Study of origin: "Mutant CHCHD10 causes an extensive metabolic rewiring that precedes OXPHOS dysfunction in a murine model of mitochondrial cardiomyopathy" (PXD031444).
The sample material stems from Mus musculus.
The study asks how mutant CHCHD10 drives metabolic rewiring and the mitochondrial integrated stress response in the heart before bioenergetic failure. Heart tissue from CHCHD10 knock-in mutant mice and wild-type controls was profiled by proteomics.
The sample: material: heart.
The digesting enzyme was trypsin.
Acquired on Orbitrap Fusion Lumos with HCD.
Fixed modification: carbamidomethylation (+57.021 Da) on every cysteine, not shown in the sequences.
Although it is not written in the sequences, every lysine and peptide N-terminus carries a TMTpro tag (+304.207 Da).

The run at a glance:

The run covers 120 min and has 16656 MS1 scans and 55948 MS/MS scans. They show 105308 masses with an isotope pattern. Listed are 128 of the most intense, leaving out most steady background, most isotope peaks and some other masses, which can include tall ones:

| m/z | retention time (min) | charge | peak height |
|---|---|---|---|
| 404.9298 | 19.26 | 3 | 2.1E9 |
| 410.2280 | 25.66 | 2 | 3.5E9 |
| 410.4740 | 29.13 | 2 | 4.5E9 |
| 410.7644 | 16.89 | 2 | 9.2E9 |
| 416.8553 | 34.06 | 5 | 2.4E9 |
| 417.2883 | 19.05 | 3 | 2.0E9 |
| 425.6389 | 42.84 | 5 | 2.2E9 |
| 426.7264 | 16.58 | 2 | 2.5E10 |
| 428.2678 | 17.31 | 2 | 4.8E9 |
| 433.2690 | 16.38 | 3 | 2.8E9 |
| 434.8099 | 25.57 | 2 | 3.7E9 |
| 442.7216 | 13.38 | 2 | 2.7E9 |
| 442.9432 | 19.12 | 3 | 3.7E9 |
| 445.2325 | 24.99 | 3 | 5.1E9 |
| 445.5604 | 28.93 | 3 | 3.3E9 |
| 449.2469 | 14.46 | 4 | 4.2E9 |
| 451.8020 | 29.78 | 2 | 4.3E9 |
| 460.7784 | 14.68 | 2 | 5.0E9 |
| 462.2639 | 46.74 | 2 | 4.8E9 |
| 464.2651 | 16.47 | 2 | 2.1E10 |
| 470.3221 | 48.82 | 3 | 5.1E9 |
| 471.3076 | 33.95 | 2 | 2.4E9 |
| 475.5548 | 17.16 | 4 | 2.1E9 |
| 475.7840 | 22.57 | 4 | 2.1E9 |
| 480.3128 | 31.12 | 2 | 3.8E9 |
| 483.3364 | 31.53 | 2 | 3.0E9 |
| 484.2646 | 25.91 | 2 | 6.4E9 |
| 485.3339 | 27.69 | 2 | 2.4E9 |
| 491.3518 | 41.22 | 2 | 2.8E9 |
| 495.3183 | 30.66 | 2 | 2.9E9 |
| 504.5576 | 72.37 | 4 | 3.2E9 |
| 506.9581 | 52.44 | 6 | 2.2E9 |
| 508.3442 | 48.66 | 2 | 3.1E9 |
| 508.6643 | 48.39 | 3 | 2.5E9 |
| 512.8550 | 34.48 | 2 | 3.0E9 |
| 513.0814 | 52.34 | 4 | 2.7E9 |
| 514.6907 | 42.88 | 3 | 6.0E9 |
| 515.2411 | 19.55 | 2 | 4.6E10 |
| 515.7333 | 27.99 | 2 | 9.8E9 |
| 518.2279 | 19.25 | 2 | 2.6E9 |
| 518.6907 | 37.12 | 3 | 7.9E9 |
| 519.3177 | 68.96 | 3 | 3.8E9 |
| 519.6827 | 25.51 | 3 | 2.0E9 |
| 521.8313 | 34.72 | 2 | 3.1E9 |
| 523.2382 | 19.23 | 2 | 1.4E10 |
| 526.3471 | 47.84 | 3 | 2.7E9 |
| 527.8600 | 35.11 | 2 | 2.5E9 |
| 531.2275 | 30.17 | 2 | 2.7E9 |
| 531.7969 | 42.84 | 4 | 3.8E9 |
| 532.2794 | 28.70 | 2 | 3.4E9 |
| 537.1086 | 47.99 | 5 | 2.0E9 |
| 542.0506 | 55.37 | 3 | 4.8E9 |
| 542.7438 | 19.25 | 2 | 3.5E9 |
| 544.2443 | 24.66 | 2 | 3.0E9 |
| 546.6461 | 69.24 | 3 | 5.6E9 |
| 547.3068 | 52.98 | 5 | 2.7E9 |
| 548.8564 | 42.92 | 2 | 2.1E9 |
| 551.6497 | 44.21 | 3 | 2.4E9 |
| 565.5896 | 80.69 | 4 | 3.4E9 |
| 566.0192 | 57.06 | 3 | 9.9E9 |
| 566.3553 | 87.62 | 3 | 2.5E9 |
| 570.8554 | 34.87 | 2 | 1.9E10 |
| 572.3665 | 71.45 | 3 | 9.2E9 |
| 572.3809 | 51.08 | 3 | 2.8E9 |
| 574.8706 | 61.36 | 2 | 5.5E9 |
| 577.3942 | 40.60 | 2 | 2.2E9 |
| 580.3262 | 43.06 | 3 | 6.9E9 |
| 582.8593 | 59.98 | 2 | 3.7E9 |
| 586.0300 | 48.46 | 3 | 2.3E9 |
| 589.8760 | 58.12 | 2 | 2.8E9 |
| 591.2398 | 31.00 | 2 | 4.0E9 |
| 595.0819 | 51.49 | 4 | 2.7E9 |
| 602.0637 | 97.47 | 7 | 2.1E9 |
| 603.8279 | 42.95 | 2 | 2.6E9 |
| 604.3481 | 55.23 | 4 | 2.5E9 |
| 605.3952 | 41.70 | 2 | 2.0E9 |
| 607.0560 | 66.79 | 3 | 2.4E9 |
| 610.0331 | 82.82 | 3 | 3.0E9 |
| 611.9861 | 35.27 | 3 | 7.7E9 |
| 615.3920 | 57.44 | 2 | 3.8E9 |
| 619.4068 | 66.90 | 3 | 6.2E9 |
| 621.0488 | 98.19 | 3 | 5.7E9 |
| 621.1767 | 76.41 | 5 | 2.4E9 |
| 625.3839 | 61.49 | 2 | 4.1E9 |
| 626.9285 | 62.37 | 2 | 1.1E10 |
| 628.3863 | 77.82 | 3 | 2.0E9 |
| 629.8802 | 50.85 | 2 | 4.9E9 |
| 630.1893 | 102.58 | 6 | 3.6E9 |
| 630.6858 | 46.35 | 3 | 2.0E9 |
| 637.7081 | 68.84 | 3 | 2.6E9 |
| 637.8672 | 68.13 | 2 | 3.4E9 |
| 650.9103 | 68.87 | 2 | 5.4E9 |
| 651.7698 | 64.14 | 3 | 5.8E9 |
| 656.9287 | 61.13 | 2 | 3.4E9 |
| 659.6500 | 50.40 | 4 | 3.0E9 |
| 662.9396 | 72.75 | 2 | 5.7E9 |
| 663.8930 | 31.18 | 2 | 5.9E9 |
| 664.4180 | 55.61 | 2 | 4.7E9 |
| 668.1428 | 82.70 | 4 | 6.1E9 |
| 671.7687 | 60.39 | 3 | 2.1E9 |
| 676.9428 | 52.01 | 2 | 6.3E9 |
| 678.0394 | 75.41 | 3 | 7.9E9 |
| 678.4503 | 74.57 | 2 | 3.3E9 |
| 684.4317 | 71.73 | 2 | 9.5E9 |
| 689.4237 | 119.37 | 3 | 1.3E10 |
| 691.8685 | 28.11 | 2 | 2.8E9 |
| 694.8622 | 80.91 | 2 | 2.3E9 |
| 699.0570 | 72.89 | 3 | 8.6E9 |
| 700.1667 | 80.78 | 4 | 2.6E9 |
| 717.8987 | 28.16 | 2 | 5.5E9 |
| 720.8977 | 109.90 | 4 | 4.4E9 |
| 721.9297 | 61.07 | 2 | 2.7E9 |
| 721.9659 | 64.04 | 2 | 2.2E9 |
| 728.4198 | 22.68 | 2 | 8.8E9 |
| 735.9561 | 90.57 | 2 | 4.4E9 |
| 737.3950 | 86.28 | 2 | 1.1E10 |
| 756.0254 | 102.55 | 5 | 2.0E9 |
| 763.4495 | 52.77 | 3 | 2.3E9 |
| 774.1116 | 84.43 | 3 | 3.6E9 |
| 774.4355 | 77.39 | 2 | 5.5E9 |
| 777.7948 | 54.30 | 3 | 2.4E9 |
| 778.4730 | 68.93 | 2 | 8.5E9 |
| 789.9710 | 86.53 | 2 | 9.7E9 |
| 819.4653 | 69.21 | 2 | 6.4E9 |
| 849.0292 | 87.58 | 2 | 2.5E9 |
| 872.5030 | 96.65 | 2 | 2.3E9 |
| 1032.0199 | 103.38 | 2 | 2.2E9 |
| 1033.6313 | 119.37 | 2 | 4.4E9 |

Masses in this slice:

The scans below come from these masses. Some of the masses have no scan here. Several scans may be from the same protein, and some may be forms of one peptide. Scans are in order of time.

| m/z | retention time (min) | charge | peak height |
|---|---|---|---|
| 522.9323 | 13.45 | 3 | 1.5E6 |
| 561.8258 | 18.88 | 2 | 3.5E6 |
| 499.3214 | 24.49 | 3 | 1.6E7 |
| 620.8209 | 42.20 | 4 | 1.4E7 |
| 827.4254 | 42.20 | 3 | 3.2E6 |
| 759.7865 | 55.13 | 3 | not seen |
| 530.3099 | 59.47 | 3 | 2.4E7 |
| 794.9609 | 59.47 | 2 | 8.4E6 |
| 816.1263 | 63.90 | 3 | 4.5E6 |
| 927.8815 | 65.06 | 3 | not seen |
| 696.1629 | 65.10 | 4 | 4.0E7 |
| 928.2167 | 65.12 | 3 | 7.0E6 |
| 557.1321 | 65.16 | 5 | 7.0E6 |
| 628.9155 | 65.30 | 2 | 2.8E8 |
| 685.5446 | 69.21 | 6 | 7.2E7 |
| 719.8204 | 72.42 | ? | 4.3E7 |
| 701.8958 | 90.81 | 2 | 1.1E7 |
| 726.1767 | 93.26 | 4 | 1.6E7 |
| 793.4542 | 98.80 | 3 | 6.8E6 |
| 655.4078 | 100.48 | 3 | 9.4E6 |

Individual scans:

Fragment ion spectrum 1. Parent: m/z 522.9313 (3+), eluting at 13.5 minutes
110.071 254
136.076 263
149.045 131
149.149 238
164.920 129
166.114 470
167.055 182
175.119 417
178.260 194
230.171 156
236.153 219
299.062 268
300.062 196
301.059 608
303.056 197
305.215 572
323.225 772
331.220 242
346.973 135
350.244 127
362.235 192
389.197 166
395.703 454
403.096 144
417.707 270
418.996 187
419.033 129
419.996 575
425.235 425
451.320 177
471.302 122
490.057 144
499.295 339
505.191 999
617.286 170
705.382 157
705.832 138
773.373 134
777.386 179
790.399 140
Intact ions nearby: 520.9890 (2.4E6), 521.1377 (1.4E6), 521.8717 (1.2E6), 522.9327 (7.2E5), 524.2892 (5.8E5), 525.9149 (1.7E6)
Matched peaks:
m/z 175.119: y1 +R
m/z 331.220: y2 +R
m/z 166.114: y2++
m/z 790.399: y7
m/z 395.703: y7++
m/z 362.235: b1 +G
m/z 499.295: b2 +H
m/z 777.386: b4 +YD
m/z 389.197: b4++
m/z 417.707: b5++ +G
m/z 617.286: y5-NH3
m/z 773.373: y7-NH3
m/z 471.302: a2
m/z 110.071: immonium H
m/z 136.076: immonium Y
m/z 305.215: whole tag
Suggested sequence: GHYDGVGMDRR (99%)

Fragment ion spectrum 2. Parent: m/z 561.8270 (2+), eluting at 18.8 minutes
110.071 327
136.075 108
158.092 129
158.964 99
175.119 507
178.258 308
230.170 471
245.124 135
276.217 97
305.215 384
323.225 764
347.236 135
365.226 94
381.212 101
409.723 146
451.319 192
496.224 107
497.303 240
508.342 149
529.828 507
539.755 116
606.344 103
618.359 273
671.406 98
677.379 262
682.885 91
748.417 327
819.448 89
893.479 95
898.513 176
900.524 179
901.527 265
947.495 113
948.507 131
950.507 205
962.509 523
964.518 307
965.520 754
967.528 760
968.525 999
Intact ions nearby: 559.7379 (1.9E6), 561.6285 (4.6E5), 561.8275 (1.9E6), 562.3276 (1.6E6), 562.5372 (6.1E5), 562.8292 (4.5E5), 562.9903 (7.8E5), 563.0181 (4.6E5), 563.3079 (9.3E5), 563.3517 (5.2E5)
Matched peaks:
m/z 175.119: y1 +R
m/z 618.359: y6
m/z 606.344: b3 +AET
m/z 677.379: b4 +A
m/z 748.417: b5 +A
m/z 158.092: y1-NH3
m/z 245.124: y2-NH3
m/z 305.215: whole tag
Suggested sequence: AETAALSR (99%)

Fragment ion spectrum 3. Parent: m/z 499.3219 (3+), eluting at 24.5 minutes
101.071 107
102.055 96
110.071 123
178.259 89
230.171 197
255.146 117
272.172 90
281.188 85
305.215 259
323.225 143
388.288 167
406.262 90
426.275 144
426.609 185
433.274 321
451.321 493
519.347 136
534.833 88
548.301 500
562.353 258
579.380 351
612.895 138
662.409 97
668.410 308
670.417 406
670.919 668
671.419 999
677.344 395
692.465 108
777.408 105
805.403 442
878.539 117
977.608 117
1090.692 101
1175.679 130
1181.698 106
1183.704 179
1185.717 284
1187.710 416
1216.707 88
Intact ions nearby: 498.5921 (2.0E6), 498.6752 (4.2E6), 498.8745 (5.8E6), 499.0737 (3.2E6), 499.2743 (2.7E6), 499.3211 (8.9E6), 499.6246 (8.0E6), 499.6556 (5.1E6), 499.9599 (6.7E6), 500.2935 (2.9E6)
Matched peaks:
m/z 272.172: y2 +PR
m/z 878.539: y5 +SSK
m/z 977.608: y6 +V
m/z 1090.692: y7 +I
m/z 406.262: b1 +T
m/z 519.347: b2 +I
m/z 612.895: b6++
m/z 255.146: y2-NH3
m/z 305.215: whole tag
Suggested sequence: TIVSSKPR (70%) or anything else (30%)

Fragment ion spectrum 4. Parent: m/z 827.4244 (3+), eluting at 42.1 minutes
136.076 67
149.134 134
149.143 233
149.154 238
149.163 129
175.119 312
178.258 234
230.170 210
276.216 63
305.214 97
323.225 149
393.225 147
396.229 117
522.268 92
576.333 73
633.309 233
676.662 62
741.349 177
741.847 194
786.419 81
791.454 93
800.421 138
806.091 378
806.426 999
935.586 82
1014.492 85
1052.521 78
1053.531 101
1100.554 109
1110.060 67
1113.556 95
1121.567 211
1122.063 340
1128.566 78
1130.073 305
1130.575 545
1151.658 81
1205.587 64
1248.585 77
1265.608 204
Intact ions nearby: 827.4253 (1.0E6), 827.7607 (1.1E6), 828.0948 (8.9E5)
Matched peaks:
m/z 175.119: y1 +R
m/z 393.225: y3 +AF
m/z 522.268: y4 +E
m/z 791.454: y6 +IR
m/z 396.229: y6++
m/z 1265.608: y10
m/z 633.309: y10++
m/z 741.349: y12++ +TD
m/z 1248.585: y10-NH3
m/z 935.586: b3-CH4SO
m/z 1151.658: b5-CH4SO
m/z 806.091: parent-CH4SO+++
m/z 305.214: whole tag
m/z 741.847: y12++ M+1
m/z 806.426: parent-CH4SO+++ M+1
Suggested sequence: M[+15.9949]KDTDSEEEIREAFR (90%)

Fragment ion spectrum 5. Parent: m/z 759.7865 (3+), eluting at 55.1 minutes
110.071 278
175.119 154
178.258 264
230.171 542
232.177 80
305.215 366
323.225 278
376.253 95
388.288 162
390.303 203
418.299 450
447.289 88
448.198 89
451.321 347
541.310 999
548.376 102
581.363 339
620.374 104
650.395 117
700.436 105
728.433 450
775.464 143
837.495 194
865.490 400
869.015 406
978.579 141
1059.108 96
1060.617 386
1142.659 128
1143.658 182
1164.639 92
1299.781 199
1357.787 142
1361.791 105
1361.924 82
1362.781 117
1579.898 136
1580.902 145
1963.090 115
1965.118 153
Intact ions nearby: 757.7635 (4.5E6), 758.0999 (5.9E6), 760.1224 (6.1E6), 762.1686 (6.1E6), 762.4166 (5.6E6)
Matched peaks:
m/z 451.321: y1 +K
m/z 1299.781: y6
m/z 650.395: y6++
m/z 775.464: y8++ +HI
m/z 418.299: b1 +L
m/z 581.363: b2 +Y
m/z 728.433: b3 +F
m/z 865.490: b4 +H
m/z 978.579: b5 +I
m/z 1164.639: b7 +GE
m/z 390.303: a1
m/z 700.436: a3
m/z 837.495: a4
m/z 448.198: int(YFH)
m/z 110.071: immonium H
m/z 305.215: whole tag
Suggested sequence: LYFHIGETEKK (99%)

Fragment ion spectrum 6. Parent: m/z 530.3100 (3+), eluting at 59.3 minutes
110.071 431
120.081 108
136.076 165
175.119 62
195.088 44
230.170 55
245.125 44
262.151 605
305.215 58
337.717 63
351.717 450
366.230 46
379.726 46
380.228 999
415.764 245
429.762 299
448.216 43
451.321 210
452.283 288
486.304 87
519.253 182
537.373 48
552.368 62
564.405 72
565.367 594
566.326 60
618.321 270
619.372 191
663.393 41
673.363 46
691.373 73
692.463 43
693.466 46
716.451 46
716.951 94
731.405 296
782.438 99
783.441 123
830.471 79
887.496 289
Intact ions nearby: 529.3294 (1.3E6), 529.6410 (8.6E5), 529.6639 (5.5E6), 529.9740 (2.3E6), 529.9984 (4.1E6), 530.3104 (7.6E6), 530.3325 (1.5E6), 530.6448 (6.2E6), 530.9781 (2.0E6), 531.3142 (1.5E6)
Matched peaks:
m/z 175.119: y1 +R
m/z 262.151: y2 +S
m/z 448.216: y4 +AD
m/z 519.253: y5 +A
m/z 618.321: y6 +V
m/z 731.405: y7 +I
m/z 830.471: y8 +V
m/z 887.496: y9 +G
m/z 452.283: b1 +F
m/z 565.367: b2 +L
m/z 351.717: b3++ +H
m/z 380.228: b4++ +G
m/z 429.762: b5++ +V
m/z 486.304: b6++ +I
m/z 245.125: y2-NH3
m/z 537.373: a2
m/z 195.088: int(HG)
m/z 110.071: immonium H
m/z 120.081: immonium F
m/z 305.215: whole tag
Suggested sequence: FLHGVIVAADSR (99%)

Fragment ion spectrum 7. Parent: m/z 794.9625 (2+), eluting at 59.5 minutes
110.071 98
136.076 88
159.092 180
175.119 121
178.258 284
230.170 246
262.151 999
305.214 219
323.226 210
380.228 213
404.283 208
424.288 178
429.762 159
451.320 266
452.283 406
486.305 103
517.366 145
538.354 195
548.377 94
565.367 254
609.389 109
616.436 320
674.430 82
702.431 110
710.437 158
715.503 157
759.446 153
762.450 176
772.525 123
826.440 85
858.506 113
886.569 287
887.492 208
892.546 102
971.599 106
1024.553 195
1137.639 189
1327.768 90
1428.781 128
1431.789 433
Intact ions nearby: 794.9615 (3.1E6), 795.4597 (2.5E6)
Same neutral mass as scan 6, at another charge and at about the same time. Recurring here: that scan's b1, b2, b6++, y1, y2 and y9.
Matched peaks:
m/z 175.119: y1 +R
m/z 262.151: y2 +S
m/z 887.492: y9
m/z 1024.553: y10 +H
m/z 1137.639: y11 +L
m/z 452.283: b1 +F
m/z 565.367: b2 +L
m/z 702.431: b3 +H
m/z 759.446: b4 +G
m/z 971.599: b6 +VI
m/z 486.305: b6++
m/z 1327.768: b10
m/z 424.288: a1
m/z 674.430: a3
m/z 110.071: immonium H
m/z 305.214: whole tag
Suggested sequence: FLHGVIVAADSR (99%)

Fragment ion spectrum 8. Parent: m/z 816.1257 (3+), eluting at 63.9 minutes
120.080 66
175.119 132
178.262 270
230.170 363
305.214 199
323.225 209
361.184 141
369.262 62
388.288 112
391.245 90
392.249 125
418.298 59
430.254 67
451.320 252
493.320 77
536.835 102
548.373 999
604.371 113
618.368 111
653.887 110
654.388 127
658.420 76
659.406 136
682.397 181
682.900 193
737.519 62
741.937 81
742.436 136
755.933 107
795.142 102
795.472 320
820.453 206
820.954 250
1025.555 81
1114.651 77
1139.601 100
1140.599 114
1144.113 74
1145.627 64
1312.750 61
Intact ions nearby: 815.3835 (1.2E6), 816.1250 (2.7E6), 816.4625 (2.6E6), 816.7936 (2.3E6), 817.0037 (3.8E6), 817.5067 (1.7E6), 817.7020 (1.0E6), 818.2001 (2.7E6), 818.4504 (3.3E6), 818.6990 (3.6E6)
Matched peaks:
m/z 451.320: y1 +K
m/z 548.373: y2 +P
m/z 1140.599: y7
m/z 737.519: b1 +K
m/z 369.262: b1++
m/z 493.320: b3++ +TF
m/z 536.835: b4++ +S
m/z 618.368: b5++ +Y
m/z 653.887: b6++ +A
m/z 682.397: b7++ +G
m/z 755.933: b8++ +F
m/z 820.453: b9++ +E
m/z 658.420: y3-H2O
m/z 659.406: y3-NH3
m/z 120.080: immonium F
m/z 305.214: whole tag
m/z 654.388: b6++ M+1
m/z 682.900: b7++ M+1
m/z 820.954: b9++ M+1
Suggested sequence: KTFSYAGFEMQPK (99%)

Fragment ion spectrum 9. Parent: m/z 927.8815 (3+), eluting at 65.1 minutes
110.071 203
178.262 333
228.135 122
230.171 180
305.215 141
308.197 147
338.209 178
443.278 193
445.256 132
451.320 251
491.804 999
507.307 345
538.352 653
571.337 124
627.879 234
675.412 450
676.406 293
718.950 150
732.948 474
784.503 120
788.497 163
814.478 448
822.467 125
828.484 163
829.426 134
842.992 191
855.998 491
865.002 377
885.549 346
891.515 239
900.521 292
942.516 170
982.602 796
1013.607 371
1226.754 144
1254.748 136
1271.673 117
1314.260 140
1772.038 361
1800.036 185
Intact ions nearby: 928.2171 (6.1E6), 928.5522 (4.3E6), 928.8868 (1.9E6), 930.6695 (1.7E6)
Matched peaks:
m/z 451.320: y1 +K
m/z 538.352: y2 +S
m/z 675.412: y3 +H
m/z 338.209: y3++
m/z 788.497: y4 +L
m/z 885.549: y5 +P
m/z 443.278: y5++
m/z 982.602: y6 +P
m/z 491.804: y6++
m/z 1013.607: b6
m/z 507.307: b6++
m/z 571.337: b7++ +Q
m/z 1254.748: b8 +L
m/z 627.879: b8++
m/z 676.406: b9++ +P
m/z 732.948: b10++ +I
m/z 814.478: b11++ +Y
m/z 865.002: b12++ +T
m/z 1800.036: b13 +A
m/z 900.521: b13++
m/z 784.503: b4-NH3
m/z 855.998: b12-H2O++
m/z 891.515: b13-H2O++
m/z 1226.754: a8
m/z 1772.038: a13
m/z 308.197: int(PPL)
m/z 445.256: int(PPLH)
m/z 110.071: immonium H
m/z 305.215: whole tag
Suggested sequence: QLVRPDQLPIYTAPPLHSK (98%)

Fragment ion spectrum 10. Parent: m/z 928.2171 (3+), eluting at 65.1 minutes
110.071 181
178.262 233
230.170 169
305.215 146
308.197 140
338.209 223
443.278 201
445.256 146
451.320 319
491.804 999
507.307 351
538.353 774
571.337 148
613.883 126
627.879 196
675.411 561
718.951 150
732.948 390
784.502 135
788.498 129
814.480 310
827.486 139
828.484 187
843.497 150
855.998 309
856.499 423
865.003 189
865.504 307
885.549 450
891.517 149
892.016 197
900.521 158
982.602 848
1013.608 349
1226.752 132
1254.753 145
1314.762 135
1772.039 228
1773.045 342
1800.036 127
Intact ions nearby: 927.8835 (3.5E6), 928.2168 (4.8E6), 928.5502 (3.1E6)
Matched peaks:
m/z 451.320: y1 +K
m/z 538.353: y2 +S
m/z 675.411: y3 +H
m/z 338.209: y3++
m/z 788.498: y4 +L
m/z 885.549: y5 +P
m/z 443.278: y5++
m/z 982.602: y6 +P
m/z 491.804: y6++
m/z 1013.608: b6
m/z 507.307: b6++
m/z 571.337: b7++ +Q
m/z 1254.753: b8 +L
m/z 627.879: b8++
m/z 732.948: b10++ +PI
m/z 814.480: b11++ +Y
m/z 865.003: b12++ +T
m/z 1800.036: b13 +A
m/z 900.521: b13++
m/z 784.502: b4-NH3
m/z 855.998: b12-H2O++
m/z 891.517: b13-H2O++
m/z 892.016: b13-NH3++
m/z 1226.752: a8
m/z 1772.039: a13
m/z 308.197: int(PPL)
m/z 445.256: int(PPLH)
m/z 110.071: immonium H
m/z 305.215: whole tag
m/z 856.499: b12-H2O++ M+1
m/z 865.504: b12++ M+1
m/z 1773.045: a13 M+1
Suggested sequence: QLVRPDQLPIYTAPPLHSK at M+1 (99%)

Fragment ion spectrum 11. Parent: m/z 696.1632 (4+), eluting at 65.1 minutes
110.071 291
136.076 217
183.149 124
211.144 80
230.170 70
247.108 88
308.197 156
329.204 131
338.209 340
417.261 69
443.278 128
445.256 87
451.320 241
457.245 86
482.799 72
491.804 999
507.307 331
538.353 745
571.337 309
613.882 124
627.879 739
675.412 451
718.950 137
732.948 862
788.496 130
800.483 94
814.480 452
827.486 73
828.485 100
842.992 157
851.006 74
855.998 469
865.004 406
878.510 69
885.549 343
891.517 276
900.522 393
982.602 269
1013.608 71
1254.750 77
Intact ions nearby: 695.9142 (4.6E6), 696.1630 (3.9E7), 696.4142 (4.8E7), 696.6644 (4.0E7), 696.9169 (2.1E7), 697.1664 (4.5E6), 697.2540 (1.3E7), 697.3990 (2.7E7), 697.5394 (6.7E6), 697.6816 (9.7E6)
The same neutral mass as scan 9, in a different charge state and at about the same time. Recurring here: that scan's y2, y3, y3++, y4, y5, y5++, y6 and y6++.
Matched peaks:
m/z 451.320: y1 +K
m/z 538.353: y2 +S
m/z 675.412: y3 +H
m/z 338.209: y3++
m/z 788.496: y4 +L
m/z 885.549: y5 +P
m/z 443.278: y5++
m/z 982.602: y6 +P
m/z 491.804: y6++
m/z 1013.608: b6
m/z 507.307: b6++
m/z 571.337: b7++ +Q
m/z 1254.750: b8 +L
m/z 627.879: b8++
m/z 732.948: b10++ +PI
m/z 814.480: b11++ +Y
m/z 865.004: b12++ +T
m/z 900.522: b13++ +A
m/z 329.204: y3-H2O++
m/z 482.799: y6-H2O++
m/z 855.998: b12-H2O++
m/z 891.517: b13-H2O++
m/z 183.149: int(LP-CO)
m/z 211.144: int(LP)
m/z 308.197: int(PPL)
m/z 445.256: int(PPLH)
m/z 110.071: immonium H
m/z 136.076: immonium Y
Suggested sequence: QLVRPDQLPIYTAPPLHSK (99%)

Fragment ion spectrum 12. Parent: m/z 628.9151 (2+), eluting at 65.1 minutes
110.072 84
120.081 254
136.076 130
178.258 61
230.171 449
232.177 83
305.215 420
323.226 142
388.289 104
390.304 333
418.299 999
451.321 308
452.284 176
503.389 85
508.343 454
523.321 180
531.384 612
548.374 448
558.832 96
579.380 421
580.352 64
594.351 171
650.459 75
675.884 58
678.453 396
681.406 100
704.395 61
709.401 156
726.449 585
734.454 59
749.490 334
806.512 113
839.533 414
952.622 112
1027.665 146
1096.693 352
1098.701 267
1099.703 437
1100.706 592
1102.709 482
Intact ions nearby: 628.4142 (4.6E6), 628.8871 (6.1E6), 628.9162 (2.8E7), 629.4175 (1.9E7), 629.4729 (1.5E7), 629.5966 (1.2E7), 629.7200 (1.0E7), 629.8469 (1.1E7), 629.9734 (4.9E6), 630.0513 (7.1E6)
Matched peaks: nothing assigned
Suggested sequence: no peptide assigned

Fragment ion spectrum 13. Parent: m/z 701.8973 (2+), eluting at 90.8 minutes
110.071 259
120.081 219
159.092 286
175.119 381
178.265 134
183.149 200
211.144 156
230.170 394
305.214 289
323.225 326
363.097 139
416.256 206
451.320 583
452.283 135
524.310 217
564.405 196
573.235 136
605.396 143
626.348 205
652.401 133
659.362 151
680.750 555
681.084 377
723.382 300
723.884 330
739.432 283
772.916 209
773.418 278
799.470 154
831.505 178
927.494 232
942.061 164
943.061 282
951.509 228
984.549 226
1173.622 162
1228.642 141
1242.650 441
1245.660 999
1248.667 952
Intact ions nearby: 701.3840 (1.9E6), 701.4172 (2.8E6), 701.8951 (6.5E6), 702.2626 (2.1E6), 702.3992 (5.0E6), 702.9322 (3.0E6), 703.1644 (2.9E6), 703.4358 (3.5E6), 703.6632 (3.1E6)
Matched peaks:
m/z 175.119: y1 +R
m/z 951.509: y9
m/z 452.283: b1 +F
m/z 652.401: b3 +SL
m/z 799.470: b4 +F
m/z 984.549: b7 +AGG
m/z 120.081: immonium F
m/z 305.214: whole tag
Suggested sequence: FSLFAGGMLR (90%)

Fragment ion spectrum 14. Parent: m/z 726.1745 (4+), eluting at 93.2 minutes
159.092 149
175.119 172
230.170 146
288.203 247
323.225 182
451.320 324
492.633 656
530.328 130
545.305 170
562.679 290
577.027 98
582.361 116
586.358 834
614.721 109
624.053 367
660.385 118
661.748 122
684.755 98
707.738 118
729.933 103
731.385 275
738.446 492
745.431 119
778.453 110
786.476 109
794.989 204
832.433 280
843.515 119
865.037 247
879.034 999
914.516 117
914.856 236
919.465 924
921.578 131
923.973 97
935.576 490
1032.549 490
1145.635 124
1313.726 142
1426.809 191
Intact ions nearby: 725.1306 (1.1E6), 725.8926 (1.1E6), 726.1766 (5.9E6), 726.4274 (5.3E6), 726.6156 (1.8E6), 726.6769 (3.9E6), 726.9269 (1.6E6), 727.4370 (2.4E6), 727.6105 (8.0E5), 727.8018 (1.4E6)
Matched peaks:
m/z 175.119: y1 +R
m/z 288.203: y2 +L
m/z 545.305: y4 +QE
m/z 731.385: y5 +W
m/z 832.433: y6 +T
m/z 919.465: y7 +S
m/z 1032.549: y8 +I
m/z 1145.635: y9 +I
m/z 1313.726: y11 +PA
m/z 1426.809: y12 +L
m/z 738.446: b8++
m/z 492.633: b8+++
m/z 794.989: b9++ +L
m/z 530.328: b9+++
m/z 843.515: b10++ +P
m/z 562.679: b10+++
m/z 879.034: b11++ +A
m/z 586.358: b11+++
m/z 935.576: b12++ +I
m/z 624.053: b12+++
m/z 661.748: b13+++ +I
m/z 729.933: b8-NH3++
m/z 159.092: immonium W
Suggested sequence: KGELRPADLPAIISTWQELR (99%)

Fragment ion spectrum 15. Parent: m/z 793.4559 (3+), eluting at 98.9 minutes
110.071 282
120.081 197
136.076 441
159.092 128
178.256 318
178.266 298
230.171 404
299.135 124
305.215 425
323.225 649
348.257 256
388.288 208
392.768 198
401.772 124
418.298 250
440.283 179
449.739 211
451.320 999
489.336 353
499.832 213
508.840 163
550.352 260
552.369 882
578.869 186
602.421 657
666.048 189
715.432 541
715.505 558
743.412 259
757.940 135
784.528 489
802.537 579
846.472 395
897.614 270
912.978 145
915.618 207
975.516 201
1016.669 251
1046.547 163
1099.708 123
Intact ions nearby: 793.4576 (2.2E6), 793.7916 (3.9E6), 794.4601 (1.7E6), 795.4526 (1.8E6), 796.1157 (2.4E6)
Matched peaks:
m/z 451.320: y1 +K
m/z 552.369: y2 +T
m/z 715.432: y3 +Y
m/z 846.472: y4 +M
m/z 975.516: y5 +E
m/z 1046.547: y6 +A
m/z 418.298: b1 +L
m/z 489.336: b2 +A
m/z 602.421: b3 +L
m/z 715.505: b4 +L
m/z 802.537: b5 +S
m/z 915.618: b6 +L
m/z 1016.669: b7 +T
m/z 784.528: b5-H2O
m/z 897.614: b6-H2O
m/z 1099.708: b8-H2O
m/z 136.076: immonium Y
m/z 305.215: whole tag
Suggested sequence: LALLSLTTGGTAEMYTK (99%)

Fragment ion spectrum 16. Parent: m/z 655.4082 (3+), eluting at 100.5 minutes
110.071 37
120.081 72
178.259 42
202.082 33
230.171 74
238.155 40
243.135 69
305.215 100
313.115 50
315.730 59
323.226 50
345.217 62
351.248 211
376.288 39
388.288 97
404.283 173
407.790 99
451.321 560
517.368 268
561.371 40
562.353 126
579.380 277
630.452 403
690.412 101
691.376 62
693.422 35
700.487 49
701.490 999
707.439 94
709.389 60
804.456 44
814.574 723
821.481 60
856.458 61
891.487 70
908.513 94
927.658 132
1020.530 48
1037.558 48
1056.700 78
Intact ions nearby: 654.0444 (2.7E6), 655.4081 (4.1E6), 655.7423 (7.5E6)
Matched peaks:
m/z 451.321: y1 +K
m/z 579.380: y2 +Q
m/z 707.439: y3 +Q
m/z 821.481: y4 +N
m/z 908.513: y5 +S
m/z 1037.558: y6 +E
m/z 404.283: b1 +V
m/z 517.368: b2 +L
m/z 630.452: b3 +I
m/z 701.490: b4 +A
m/z 814.574: b5 +L
m/z 927.658: b6 +L
m/z 1056.700: b7 +E
m/z 561.371: y2-H2O
m/z 562.353: y2-NH3
m/z 690.412: y3-NH3
m/z 804.456: y4-NH3
m/z 891.487: y5-NH3
m/z 1020.530: y6-NH3
m/z 376.288: a1
m/z 202.082: int(SN)
m/z 243.135: int(LE)
m/z 305.215: whole tag
Suggested sequence: VLIALLESNQQK (99%)

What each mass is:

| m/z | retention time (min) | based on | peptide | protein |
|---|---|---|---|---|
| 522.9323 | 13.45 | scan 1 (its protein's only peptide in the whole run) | GHYDGVGMDRR | Nrap (rests on one peptide) |
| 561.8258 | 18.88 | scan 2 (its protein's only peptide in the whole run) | AETAALSR | Smtn (rests on one peptide) |
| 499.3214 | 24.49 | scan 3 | TIVSSKPR (uncertain) | Ndufb6, if the peptide is right |
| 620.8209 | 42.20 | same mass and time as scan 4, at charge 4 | M[+15.9949]KDTDSEEEIREAFR | Calm1 (or a close relative) |
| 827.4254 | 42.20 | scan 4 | M[+15.9949]KDTDSEEEIREAFR | Calm1 (or a close relative) |
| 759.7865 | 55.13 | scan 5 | LYFHIGETEKK | Tmed9 |
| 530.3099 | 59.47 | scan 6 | FLHGVIVAADSR | Psmb5 |
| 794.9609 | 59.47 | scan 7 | FLHGVIVAADSR | Psmb5 |
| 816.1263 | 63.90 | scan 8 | KTFSYAGFEMQPK | Cct7 |
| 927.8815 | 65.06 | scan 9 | QLVRPDQLPIYTAPPLHSK | Apool |
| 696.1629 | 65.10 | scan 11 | QLVRPDQLPIYTAPPLHSK | Apool |
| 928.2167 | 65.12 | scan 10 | QLVRPDQLPIYTAPPLHSK at M+1 | Apool |
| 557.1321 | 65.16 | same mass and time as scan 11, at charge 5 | QLVRPDQLPIYTAPPLHSK | Apool |
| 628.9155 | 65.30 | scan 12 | unassigned | - |
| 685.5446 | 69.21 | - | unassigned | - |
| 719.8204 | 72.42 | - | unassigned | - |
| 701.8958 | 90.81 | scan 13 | FSLFAGGMLR | Tmed9 |
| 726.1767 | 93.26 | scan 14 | KGELRPADLPAIISTWQELR | Sars2 |
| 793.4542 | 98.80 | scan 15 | LALLSLTTGGTAEMYTK | Nqo2 |
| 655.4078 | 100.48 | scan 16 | VLIALLESNQQK | Sars2 |

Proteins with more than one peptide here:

- Scans 5 and 13: 2 peptides of Transmembrane emp24 domain-containing protein 9 (Tmed9, Q99KF1). These scans cover residues 38-48 and 129-138 of its 235 residues.
- Scans 14 and 16: 2 peptides of Serine--tRNA ligase, mitochondrial (Sars2, Q9JJL8). These scans cover residues 78-97 and 460-471 of its 518 residues.